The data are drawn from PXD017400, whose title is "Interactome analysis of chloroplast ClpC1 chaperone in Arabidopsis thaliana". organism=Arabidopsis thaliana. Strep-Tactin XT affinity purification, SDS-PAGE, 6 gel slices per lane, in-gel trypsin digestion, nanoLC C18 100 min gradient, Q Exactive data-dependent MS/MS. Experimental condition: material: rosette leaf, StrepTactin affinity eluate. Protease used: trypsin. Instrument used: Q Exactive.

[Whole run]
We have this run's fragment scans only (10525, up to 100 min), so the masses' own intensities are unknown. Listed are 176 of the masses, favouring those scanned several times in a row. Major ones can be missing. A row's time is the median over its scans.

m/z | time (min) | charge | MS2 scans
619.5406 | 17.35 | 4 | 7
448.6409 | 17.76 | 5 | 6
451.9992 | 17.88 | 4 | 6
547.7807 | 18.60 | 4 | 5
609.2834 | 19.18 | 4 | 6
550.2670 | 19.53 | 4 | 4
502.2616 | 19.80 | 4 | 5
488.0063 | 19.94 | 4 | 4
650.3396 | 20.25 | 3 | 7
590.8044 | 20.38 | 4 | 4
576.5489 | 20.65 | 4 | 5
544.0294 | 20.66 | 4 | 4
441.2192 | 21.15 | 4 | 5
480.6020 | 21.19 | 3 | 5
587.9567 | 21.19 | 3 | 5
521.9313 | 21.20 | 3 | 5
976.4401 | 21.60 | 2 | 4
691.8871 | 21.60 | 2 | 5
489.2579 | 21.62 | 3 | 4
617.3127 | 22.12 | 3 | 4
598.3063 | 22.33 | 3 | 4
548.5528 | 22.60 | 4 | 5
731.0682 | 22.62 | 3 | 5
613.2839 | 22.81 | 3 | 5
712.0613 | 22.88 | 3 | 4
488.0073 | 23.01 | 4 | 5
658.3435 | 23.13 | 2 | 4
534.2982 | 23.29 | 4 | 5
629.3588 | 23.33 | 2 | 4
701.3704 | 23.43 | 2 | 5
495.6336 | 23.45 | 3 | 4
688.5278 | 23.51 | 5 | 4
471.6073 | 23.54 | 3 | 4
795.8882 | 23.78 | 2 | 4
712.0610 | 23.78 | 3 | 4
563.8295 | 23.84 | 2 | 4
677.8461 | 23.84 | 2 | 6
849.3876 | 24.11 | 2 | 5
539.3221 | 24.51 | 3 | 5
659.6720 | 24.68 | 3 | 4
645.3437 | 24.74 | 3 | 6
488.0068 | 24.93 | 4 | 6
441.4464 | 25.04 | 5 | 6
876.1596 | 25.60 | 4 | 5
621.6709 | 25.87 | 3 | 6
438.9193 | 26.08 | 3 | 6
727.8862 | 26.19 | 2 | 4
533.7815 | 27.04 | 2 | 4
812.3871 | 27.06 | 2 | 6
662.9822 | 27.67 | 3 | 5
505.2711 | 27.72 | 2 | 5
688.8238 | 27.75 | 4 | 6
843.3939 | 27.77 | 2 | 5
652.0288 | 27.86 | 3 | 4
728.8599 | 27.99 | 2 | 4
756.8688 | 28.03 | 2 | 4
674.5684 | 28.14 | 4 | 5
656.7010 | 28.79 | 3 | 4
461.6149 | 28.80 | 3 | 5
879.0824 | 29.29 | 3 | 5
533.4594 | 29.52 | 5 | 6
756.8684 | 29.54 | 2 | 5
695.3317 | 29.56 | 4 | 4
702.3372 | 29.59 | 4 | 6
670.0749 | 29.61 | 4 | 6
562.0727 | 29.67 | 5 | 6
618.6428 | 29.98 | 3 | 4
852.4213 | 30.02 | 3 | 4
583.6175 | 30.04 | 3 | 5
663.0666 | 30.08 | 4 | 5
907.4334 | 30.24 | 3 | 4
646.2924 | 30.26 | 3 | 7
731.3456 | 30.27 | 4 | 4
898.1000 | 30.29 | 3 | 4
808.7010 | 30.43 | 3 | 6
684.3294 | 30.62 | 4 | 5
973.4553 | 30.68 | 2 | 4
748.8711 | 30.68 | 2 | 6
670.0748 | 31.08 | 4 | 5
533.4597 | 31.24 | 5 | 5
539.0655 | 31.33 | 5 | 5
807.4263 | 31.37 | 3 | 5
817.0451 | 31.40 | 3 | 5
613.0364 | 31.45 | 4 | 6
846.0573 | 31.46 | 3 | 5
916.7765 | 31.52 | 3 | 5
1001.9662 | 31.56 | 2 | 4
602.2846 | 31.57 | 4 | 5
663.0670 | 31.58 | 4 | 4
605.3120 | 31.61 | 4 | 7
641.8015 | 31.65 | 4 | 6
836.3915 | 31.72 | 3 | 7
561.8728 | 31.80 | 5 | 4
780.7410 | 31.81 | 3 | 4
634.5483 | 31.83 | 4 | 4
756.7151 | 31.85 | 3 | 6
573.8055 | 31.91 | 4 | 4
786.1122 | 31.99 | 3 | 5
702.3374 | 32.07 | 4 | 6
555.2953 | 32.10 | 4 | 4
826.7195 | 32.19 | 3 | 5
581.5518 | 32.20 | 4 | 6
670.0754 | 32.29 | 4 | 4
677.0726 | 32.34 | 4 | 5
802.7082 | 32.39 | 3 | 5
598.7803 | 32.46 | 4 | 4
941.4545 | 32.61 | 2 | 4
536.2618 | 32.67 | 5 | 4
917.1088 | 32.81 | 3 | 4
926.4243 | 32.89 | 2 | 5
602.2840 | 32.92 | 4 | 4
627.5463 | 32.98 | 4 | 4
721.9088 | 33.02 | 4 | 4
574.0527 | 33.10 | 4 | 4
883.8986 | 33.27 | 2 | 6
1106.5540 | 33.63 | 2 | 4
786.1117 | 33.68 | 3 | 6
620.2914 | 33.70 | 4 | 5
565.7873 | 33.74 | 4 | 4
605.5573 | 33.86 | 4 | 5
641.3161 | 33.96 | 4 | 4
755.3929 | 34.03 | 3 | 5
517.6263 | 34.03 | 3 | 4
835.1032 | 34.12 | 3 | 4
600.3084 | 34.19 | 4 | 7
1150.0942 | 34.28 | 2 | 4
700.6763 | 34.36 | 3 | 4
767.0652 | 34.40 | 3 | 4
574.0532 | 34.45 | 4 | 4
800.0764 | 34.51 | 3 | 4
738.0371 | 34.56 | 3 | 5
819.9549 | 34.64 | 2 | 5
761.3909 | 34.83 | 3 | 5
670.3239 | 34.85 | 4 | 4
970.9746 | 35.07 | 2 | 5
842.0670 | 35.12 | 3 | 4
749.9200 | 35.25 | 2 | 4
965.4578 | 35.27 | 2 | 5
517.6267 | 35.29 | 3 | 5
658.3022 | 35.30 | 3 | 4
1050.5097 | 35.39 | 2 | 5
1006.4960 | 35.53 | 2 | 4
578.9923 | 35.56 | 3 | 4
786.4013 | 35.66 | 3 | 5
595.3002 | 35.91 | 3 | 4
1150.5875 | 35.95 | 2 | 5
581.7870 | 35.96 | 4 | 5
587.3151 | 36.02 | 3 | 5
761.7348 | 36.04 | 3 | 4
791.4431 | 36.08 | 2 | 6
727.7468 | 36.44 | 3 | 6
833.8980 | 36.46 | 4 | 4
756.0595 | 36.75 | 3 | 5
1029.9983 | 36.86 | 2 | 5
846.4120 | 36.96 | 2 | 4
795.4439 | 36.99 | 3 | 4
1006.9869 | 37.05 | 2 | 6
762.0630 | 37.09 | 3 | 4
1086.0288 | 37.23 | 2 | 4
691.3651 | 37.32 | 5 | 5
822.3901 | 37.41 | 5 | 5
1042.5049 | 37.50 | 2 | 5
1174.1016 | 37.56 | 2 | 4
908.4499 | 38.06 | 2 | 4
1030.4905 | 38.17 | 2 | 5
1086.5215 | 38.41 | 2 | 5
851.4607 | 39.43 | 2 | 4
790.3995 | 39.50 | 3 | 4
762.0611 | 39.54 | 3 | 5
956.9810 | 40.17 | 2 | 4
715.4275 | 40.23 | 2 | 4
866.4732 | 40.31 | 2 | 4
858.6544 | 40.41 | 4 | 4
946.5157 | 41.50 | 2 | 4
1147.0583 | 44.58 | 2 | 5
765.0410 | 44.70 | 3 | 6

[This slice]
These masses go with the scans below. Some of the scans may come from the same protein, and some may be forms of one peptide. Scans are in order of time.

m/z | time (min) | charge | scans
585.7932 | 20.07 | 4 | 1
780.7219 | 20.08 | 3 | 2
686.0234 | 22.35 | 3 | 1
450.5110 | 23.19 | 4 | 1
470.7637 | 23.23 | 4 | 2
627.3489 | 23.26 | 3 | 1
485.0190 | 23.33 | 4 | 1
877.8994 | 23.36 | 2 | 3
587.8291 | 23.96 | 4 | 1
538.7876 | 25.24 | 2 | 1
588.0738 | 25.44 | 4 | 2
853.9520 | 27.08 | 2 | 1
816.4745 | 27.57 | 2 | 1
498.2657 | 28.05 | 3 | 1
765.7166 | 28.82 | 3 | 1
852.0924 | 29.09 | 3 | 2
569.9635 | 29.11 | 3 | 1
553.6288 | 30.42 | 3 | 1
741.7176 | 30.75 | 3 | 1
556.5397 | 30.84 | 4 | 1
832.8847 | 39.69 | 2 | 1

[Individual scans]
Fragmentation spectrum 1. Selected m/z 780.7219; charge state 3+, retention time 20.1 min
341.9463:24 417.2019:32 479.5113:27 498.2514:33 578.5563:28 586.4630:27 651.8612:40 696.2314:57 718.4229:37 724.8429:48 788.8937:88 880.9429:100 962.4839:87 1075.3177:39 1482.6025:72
Assignment: SSELYALKGGNDGSQDQSSLKR (about even, 60%)
Source protein: UDP-glucose:glycoprotein glucosyltransferase (UGGT, Q0WL80), if the peptide is right
Fragment assignments:
718.4229 → y6
724.8429 → y14(2+)
788.8937 → y15(2+)
880.9429 → y17(2+)
962.4839 → y18(2+)
417.2019 → b4

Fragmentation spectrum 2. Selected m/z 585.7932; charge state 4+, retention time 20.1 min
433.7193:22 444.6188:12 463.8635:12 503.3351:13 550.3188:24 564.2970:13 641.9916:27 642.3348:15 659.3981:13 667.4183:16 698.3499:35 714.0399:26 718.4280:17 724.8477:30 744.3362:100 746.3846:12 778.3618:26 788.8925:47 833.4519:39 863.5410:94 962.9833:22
Assignment: SSELYALKGGNDGSQDQSSLKR (highly likely, 90%)
Source protein: UDP-glucose:glycoprotein glucosyltransferase (UGGT, Q0WL80)
Fragment assignments:
503.3351 → y4
718.4280 → y6
833.4519 → y7
724.8477 → y14(2+)
788.8925 → y15(2+)
641.9916 → y18(3+)
746.3846 → b7-H2O

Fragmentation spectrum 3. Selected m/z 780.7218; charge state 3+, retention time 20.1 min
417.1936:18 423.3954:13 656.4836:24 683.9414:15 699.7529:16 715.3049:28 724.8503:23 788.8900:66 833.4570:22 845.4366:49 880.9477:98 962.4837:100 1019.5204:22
Same neutral mass as scan 2, in a different charge state and at about the same time. Shared peaks include scan 2's y7, y14(2+) and y15(2+).
Assignment: SSELYALKGGNDGSQDQSSLKR (highly likely, 90%)
Source protein: UDP-glucose:glycoprotein glucosyltransferase (UGGT, Q0WL80)
Fragment assignments:
833.4570 → y7
724.8503 → y14(2+)
788.8900 → y15(2+)
845.4366 → y16(2+)
880.9477 → y17(2+)
962.4837 → y18(2+)
417.1936 → b4

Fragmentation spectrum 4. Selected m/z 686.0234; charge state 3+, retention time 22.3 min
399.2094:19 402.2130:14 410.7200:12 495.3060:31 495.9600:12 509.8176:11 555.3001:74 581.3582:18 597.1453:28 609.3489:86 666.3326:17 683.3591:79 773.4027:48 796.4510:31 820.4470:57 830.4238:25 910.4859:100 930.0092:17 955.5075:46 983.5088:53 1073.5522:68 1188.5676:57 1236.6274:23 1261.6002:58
Assignment: RLPQNPNYYNLQGVSHR (almost certain, 99%)
Source protein: DExH-box ATP-dependent RNA helicase DExH12 (BRR2A, Q9SYP1)
Fragment assignments:
399.2094 → y3
555.3001 → y5
683.3591 → y6
796.4510 → y7
910.4859 → y8
1073.5522 → y9
1236.6274 → y10
495.3060 → b4
609.3489 → b5
820.4470 → b7
410.7200 → b7(2+)
983.5088 → b8
666.3326 → y6-NH3
402.2130 → b7-NH3(2+)
581.3582 → a5
955.5075 → a8

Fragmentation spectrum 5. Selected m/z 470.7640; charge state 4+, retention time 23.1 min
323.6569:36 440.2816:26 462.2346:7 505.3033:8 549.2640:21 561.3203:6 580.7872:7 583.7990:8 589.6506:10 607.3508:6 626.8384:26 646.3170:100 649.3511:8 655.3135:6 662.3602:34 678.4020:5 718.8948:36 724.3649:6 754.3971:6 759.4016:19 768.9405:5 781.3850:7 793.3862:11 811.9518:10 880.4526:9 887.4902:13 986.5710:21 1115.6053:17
Assignment: IGSSVIAHEVKLPSGETR (almost certain, 99%)
Source protein: Acetyl-CoA carboxylase 2 (ACC2, F4I1L3)
Fragment assignments:
462.2346 → y4
549.2640 → y5
646.3170 → y6
323.6569 → y6(2+)
759.4016 → y7
887.4902 → y8
986.5710 → y9
1115.6053 → y10
626.8384 → y11(2+)
662.3602 → y12(2+)
718.8948 → y13(2+)
811.9518 → y15(2+)
589.6506 → y17(3+)
561.3203 → b11(2+)

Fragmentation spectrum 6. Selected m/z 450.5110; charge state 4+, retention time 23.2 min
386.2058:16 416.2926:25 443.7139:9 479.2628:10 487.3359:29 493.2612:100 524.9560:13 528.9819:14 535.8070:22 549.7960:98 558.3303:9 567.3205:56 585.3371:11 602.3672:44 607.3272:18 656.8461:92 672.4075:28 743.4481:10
Assignment: VDLSRREELVDAIRK (almost certain, 99%)
Source protein: Acetyl-CoA carboxylase 2 (ACC2, F4I1L3)
Fragment assignments:
416.2926 → y3
487.3359 → y4
602.3672 → y5
528.9819 → y13(3+)
567.3205 → y14(3+)
493.2612 → b8(2+)
549.7960 → b9(2+)
656.8461 → b11(2+)
585.3371 → y5-NH3

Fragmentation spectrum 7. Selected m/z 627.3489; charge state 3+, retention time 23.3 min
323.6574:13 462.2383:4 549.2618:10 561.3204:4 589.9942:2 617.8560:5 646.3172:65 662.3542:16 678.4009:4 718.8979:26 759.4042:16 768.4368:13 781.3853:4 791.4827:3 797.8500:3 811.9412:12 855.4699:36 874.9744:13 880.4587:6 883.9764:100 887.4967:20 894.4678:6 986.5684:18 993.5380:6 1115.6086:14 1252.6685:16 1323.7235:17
The same neutral mass as scan 5, at another charge and at about the same time. Shared peaks include scan 5's y6(2+), y7, y8, y9, y10, y12(2+), y13(2+) and y15(2+).
Assignment: IGSSVIAHEVKLPSGETR (almost certain, 99%)
Source protein: Acetyl-CoA carboxylase 2 (ACC2, F4I1L3)
Fragment assignments:
462.2383 → y4
549.2618 → y5
646.3172 → y6
323.6574 → y6(2+)
759.4042 → y7
887.4967 → y8
986.5684 → y9
1115.6086 → y10
1252.6685 → y11
1323.7235 → y12
662.3542 → y12(2+)
718.8979 → y13(2+)
768.4368 → y14(2+)
811.9412 → y15(2+)
855.4699 → y16(2+)
883.9764 → y17(2+)
894.4678 → b9
993.5380 → b10
561.3204 → b11(2+)
617.8560 → b12(2+)
874.9744 → y17-H2O(2+)

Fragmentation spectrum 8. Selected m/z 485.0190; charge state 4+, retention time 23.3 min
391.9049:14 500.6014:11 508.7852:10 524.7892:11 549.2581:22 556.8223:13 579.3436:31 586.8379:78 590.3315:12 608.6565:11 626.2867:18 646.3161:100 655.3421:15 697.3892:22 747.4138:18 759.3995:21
Assignment: IGSSVIAHEVK[Carbamidomethyl]LPSGETR (less likely, 20%) / IGSSVIAH[Carbamidomethyl]EVKLPSGETR (less likely, 10%) / IGSSVIAHE[Carbamidomethyl]VKLPSGETR (less likely, 5%)
Too few site-determining ions to place the modification firmly.
Source protein: Acetyl-CoA carboxylase 2 (ACC2, F4I1L3), if the peptide is right
Fragment assignments under the best match:
549.2581 → y5
646.3161 → y6
759.3995 → y7
655.3421 → y11(2+)
747.4138 → y13(2+)
608.6565 → y17(3+)

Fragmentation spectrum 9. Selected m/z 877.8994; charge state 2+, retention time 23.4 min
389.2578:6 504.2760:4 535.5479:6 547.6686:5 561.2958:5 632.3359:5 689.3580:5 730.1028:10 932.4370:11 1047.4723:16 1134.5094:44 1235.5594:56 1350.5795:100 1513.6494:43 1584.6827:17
Assignment: GLAYDTSDD[Carbamidomethyl]QQDITR (less likely, 35%) / GLAYDTSDDQQD[Carbamidomethyl]ITR (less likely, 30%) / GLAYDTSD[Carbamidomethyl]DQQDITR (less likely, 5%)
Too few site-determining ions to place the modification firmly.
Source protein: Ribulose bisphosphate carboxylase/oxygenase activase, chloroplastic (RCA, P10896), if the peptide is right
Fragment assignments under the best match:
389.2578 → y3
504.2760 → y4
632.3359 → y5
932.4370 → y7
1047.4723 → y8
1134.5094 → y9
1235.5594 → y10
1350.5795 → y11
1513.6494 → y12
1584.6827 → y13

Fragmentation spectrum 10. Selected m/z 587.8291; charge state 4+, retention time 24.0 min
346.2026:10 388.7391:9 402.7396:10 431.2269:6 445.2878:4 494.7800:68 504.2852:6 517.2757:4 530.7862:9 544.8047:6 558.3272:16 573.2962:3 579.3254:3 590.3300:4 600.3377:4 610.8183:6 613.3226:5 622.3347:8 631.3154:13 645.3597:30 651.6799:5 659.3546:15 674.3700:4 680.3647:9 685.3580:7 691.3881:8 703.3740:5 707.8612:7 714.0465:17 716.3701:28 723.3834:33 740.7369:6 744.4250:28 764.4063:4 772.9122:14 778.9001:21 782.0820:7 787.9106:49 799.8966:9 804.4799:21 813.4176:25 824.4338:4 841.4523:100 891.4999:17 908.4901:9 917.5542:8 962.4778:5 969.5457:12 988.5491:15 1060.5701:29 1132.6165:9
Assignment: KGPLHGTLINGQYKPLNNLDR (almost certain, 99%)
Source protein: Acetyl-CoA carboxylase 2 (ACC2, F4I1L3)
Fragment assignments:
517.2757 → y4
631.3154 → y5
841.4523 → y7
969.5457 → y8
1132.6165 → y9
659.3546 → y11(2+)
716.3701 → y12(2+)
772.9122 → y13(2+)
908.4901 → y16(2+)
651.6799 → y17(3+)
740.7369 → y20(3+)
691.3881 → b7
346.2026 → b7(2+)
804.4799 → b8
402.7396 → b8(2+)
917.5542 → b9
824.4338 → y7-NH3
707.8612 → y12-NH3(2+)
764.4063 → y13-NH3(2+)
674.3700 → b7-NH3
600.3377 → b12-NH3(2+)

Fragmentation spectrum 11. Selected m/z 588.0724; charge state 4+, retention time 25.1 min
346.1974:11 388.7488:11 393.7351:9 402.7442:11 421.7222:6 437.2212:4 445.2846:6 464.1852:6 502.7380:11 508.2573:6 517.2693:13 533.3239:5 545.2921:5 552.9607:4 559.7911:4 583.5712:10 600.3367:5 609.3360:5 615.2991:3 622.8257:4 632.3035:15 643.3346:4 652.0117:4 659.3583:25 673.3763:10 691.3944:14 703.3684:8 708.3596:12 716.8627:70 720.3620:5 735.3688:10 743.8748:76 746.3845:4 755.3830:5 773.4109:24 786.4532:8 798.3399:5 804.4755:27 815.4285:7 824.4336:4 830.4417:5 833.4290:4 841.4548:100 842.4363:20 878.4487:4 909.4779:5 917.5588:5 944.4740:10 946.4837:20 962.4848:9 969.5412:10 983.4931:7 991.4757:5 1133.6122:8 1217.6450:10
Relative to scan 10, the neutral mass is about 0.97 Da heavier. Recurring here: that scan's b7(2+), b8, b8(2+), b9, y4, y7, y8 and y11(2+). Moved by the same mass, divided by the ion's charge: that scan's y12(2+) to 716.8627, y13(2+) to 773.4109, y17(3+) to 652.0117.
Assignment: KGPLHGTLIN[Deamidated]GQYKPLNNLDR (more likely than not, 80%) / KGPLHGTLINGQYKPLN[Deamidated]NLDR (less likely, 20%)
Too few site-determining ions to place the modification firmly.
Source protein: Acetyl-CoA carboxylase 2 (ACC2, F4I1L3)
Fragment assignments under the best match:
517.2693 → y4
841.4548 → y7
969.5412 → y8
659.3583 → y11(2+)
716.8627 → y12(2+)
773.4109 → y13(2+)
652.0117 → y17(3+)
533.3239 → b5
691.3944 → b7
346.1974 → b7(2+)
804.4755 → b8
402.7442 → b8(2+)
917.5588 → b9
1217.6450 → b12
609.3360 → b12(2+)
824.4336 → y7-NH3
708.3596 → y12-NH3(2+)
673.3763 → b7-H2O
786.4532 → b8-H2O
393.7351 → b8-H2O(2+)
600.3367 → b12-H2O(2+)
583.5712 → precursor-H2O(4+)

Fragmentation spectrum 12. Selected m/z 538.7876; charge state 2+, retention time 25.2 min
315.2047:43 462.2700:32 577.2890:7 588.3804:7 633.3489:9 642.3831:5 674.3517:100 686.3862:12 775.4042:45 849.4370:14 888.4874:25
Assignment: TSLTPDFPAK (almost certain, 99%)
Source protein: Acetyl-CoA carboxylase 2 (ACC2, F4I1L3)
Fragment assignments:
315.2047 → y3
462.2700 → y4
577.2890 → y5
674.3517 → y6
775.4042 → y7
888.4874 → y8

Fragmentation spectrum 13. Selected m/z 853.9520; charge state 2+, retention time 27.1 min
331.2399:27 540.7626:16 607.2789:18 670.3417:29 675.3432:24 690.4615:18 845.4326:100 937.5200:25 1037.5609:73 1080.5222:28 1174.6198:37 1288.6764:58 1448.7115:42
Assignment: FSALNHTNYSQLALK (highly likely, 90%)
Source protein: Acetyl-CoA carboxylase 2 (ACC2, F4I1L3)
Fragment assignments:
331.2399 → y3
1037.5609 → y9
1174.6198 → y10
1288.6764 → y11
670.3417 → b6
845.4326 → precursor-NH3(2+)

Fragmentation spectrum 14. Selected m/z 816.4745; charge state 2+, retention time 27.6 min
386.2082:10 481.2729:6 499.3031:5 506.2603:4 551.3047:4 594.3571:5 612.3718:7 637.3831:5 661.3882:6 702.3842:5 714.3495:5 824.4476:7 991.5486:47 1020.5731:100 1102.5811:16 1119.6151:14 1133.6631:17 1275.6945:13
Assignment: EKQLLPVYTQIATK (highly likely, 90%)
Source protein: Acetyl-CoA carboxylase 2 (ACC2, F4I1L3)
Fragment assignments:
661.3882 → y6
824.4476 → y7
1020.5731 → y9
1133.6631 → y10
386.2082 → b3
612.3718 → b5
481.2729 → b4-H2O
594.3571 → b5-H2O
506.2603 → internal YTQI
702.3842 → internal PVYTQI

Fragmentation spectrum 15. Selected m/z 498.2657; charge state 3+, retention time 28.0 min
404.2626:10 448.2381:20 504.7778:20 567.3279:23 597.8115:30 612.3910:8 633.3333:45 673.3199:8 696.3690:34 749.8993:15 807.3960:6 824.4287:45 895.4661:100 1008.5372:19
Assignment: NLAGEIAQEYTKR (almost certain, 99%)
Source protein: 26S proteasome non-ATPase regulatory subunit 2 homolog A (RPN1A, Q9SIV2)
Fragment assignments:
404.2626 → y3
567.3279 → y4
696.3690 → y5
824.4287 → y6
895.4661 → y7
448.2381 → y7(2+)
504.7778 → y8(2+)
597.8115 → y10(2+)
633.3333 → y11(2+)
807.3960 → y6-NH3

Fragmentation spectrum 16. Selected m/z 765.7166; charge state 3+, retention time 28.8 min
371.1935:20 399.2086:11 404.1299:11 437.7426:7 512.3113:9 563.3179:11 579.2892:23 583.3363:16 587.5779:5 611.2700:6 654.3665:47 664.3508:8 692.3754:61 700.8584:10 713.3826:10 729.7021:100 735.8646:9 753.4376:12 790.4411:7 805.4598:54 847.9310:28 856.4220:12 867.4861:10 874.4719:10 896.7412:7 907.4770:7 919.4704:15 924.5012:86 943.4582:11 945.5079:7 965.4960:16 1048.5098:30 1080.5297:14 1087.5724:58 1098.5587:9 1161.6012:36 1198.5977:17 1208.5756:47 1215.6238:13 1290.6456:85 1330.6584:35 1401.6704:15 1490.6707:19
Assignment: HLEAQLLC[Carbamidomethyl]DQYGNVAALHSR (almost certain, 99%)
Source protein: Acetyl-CoA carboxylase 2 (ACC2, F4I1L3)
Fragment assignments:
399.2086 → y3
583.3363 → y5
654.3665 → y6
753.4376 → y7
867.4861 → y8
924.5012 → y9
1087.5724 → y10
1215.6238 → y11
1330.6584 → y12
1490.6707 → y13
579.2892 → b5
692.3754 → b6
805.4598 → b7
965.4960 → b8
1080.5297 → b9
1208.5756 → b10
907.4770 → y9-NH3
1198.5977 → y11-NH3

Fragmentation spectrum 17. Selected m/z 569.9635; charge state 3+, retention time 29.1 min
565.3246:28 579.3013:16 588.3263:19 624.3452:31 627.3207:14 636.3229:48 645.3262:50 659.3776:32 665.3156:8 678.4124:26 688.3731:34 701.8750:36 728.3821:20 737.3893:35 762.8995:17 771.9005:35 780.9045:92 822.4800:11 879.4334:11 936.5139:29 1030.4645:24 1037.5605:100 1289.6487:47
Assignment: FSALN[Deamidated]HTNYSQLALK (highly likely, 95%)
Source protein: Acetyl-CoA carboxylase 2 (ACC2, F4I1L3)
Fragment assignments:
822.4800 → y7
936.5139 → y8
1037.5605 → y9
1289.6487 → y11
645.3262 → y11(2+)
701.8750 → y12(2+)
737.3893 → y13(2+)
780.9045 → y14(2+)
579.3013 → y10-NH3(2+)
636.3229 → y11-H2O(2+)
728.3821 → y13-H2O(2+)
771.9005 → y14-H2O(2+)

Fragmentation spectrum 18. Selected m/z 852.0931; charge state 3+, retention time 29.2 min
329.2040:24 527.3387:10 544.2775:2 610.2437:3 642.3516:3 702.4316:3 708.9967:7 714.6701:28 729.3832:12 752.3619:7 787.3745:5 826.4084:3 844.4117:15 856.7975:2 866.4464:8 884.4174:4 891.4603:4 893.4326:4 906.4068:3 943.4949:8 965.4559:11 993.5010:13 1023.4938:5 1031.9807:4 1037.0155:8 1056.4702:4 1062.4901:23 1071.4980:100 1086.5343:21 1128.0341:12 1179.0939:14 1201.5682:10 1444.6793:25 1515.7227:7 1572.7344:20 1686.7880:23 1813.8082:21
Assignment: TVVLPDGSVNGAGSVN[Deamidated]GYHSDVVPGR (almost certain, 98%)
Source protein: Acetyl-CoA carboxylase 2 (ACC2, F4I1L3)
Fragment assignments:
527.3387 → y5
642.3516 → y6
729.3832 → y7
866.4464 → y8
1086.5343 → y10
1201.5682 → y11
1444.6793 → y14
1515.7227 → y15
1572.7344 → y16
1686.7880 → y17
893.4326 → y18(2+)
965.4559 → y20(2+)
1071.4980 → y22(2+)
1128.0341 → y23(2+)
752.3619 → y23(3+)
884.4174 → y18-H2O(2+)
1062.4901 → y22-H2O(2+)

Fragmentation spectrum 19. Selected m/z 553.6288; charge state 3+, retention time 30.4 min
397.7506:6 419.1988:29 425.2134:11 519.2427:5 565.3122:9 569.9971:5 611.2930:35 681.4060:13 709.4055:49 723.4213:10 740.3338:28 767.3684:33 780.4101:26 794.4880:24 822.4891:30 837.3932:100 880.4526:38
Assignment: VPGRDIAIPEWYSR (highly likely, 90%)
Source protein: L-arabinokinase (ARA1, O23461)
Fragment assignments:
425.2134 → y3
611.2930 → y4
740.3338 → y5
837.3932 → y6
419.1988 → y6(2+)
780.4101 → y13(2+)
709.4055 → b7
822.4891 → b8
681.4060 → a7
794.4880 → a8

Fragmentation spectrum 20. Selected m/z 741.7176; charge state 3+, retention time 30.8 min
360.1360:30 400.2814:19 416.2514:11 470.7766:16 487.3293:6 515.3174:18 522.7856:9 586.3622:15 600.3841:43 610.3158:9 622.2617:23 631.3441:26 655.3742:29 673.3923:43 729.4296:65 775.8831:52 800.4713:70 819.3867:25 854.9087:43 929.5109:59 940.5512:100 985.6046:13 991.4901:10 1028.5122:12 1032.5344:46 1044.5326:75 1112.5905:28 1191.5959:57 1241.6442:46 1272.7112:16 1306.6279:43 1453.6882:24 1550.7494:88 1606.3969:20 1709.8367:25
Assignment: KTSVVASPFDFDEAESLRPK (almost certain, 99%)
Source protein: Acetyl-CoA carboxylase 2 (ACC2, F4I1L3)
Fragment assignments:
600.3841 → y5
729.4296 → y6
800.4713 → y7
929.5109 → y8
1044.5326 → y9
1191.5959 → y10
1306.6279 → y11
1453.6882 → y12
1550.7494 → y13
775.8831 → y13(2+)
819.3867 → y14(2+)
854.9087 → y15(2+)
416.2514 → b4
515.3174 → b5
586.3622 → b6
673.3923 → b7
1032.5344 → b10
655.3742 → b7-H2O

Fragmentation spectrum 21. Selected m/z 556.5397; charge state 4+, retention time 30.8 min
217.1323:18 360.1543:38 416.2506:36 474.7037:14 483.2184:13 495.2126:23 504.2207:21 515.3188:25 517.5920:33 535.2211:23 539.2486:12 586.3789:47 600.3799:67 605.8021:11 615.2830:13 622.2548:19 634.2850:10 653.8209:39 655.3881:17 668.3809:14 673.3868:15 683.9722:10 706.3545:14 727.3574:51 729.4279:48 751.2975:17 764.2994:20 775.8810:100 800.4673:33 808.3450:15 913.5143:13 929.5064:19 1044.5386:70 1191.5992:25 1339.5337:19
Same neutral mass as scan 20, at another charge and at about the same time. Shared peaks include scan 20's b7, y5, y6, y7, y8, y9, y10 and y13(2+).
Assignment: KTSVVASPFDFDEAESLRPK (almost certain, 99%)
Source protein: Acetyl-CoA carboxylase 2 (ACC2, F4I1L3)
Fragment assignments:
600.3799 → y5
729.4279 → y6
800.4673 → y7
929.5064 → y8
1044.5386 → y9
1191.5992 → y10
653.8209 → y11(2+)
727.3574 → y12(2+)
775.8810 → y13(2+)
517.5920 → y13(3+)
416.2506 → b4
515.3188 → b5
673.3868 → b7
655.3881 → b7-H2O
360.1543 → internal PFD
622.2548 → internal PFDFD
751.2975 → internal PFDFDE

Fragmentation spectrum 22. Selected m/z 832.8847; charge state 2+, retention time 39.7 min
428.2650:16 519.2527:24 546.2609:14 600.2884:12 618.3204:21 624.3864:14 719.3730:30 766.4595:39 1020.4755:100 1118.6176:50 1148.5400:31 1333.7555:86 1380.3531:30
Assignment: [Gln->pyro-Glu]-QELYQWDTVADSAR (highly likely, 90%)
Source protein: Alpha-xylosidase 1 (XYL1, Q9S7Y7)
Fragment assignments:
519.2527 → y5
618.3204 → y6
719.3730 → y7
1020.4755 → y9
1148.5400 → y10

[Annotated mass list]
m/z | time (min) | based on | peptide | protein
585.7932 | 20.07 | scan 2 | SSELYALKGGNDGSQDQSSLKR | UGGT
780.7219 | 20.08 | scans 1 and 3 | SSELYALKGGNDGSQDQSSLKR | UGGT
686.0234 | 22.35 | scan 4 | RLPQNPNYYNLQGVSHR | BRR2A
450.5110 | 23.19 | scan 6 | VDLSRREELVDAIRK | ACC2
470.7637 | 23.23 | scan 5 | IGSSVIAHEVKLPSGETR | ACC2
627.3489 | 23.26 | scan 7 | IGSSVIAHEVKLPSGETR | ACC2
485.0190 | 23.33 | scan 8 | IGSSVIAHEVK[Carbamidomethyl]LPSGETR (only a guess) | ACC2, if the peptide is right
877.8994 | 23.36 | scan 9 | GLAYDTSDD[Carbamidomethyl]QQDITR (only a guess) | RCA, if the peptide is right
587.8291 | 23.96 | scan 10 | KGPLHGTLINGQYKPLNNLDR | ACC2
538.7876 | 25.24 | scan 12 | TSLTPDFPAK | ACC2
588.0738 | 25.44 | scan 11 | KGPLHGTLIN[Deamidated]GQYKPLNNLDR (site uncertain) | ACC2
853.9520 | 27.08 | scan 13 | FSALNHTNYSQLALK | ACC2
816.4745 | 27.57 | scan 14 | EKQLLPVYTQIATK | ACC2
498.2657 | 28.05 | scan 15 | NLAGEIAQEYTKR | RPN1A
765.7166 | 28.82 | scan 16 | HLEAQLLC[Carbamidomethyl]DQYGNVAALHSR | ACC2
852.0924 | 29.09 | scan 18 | TVVLPDGSVNGAGSVN[Deamidated]GYHSDVVPGR | ACC2
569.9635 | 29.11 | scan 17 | FSALN[Deamidated]HTNYSQLALK | ACC2
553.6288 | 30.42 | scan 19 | VPGRDIAIPEWYSR | ARA1
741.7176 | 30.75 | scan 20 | KTSVVASPFDFDEAESLRPK | ACC2
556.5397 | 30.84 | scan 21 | KTSVVASPFDFDEAESLRPK | ACC2
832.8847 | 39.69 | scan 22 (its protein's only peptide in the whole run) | [Gln->pyro-Glu]-QELYQWDTVADSAR | XYL1 (rests on one peptide)

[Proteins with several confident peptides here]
- Scans 5, 6, 7, 10, 11, 12, 13, 14, 16, 17, 18, 20 and 21: 9 peptides of Acetyl-CoA carboxylase 2 (ACC2, F4I1L3). These scans cover residues 96-121, 373-392, 510-529, 951-960, 1083-1097, 1582-1602, 1780-1797, 2189-2202 and 2338-2352 of its 2355 residues. Scan 8 may belong here too.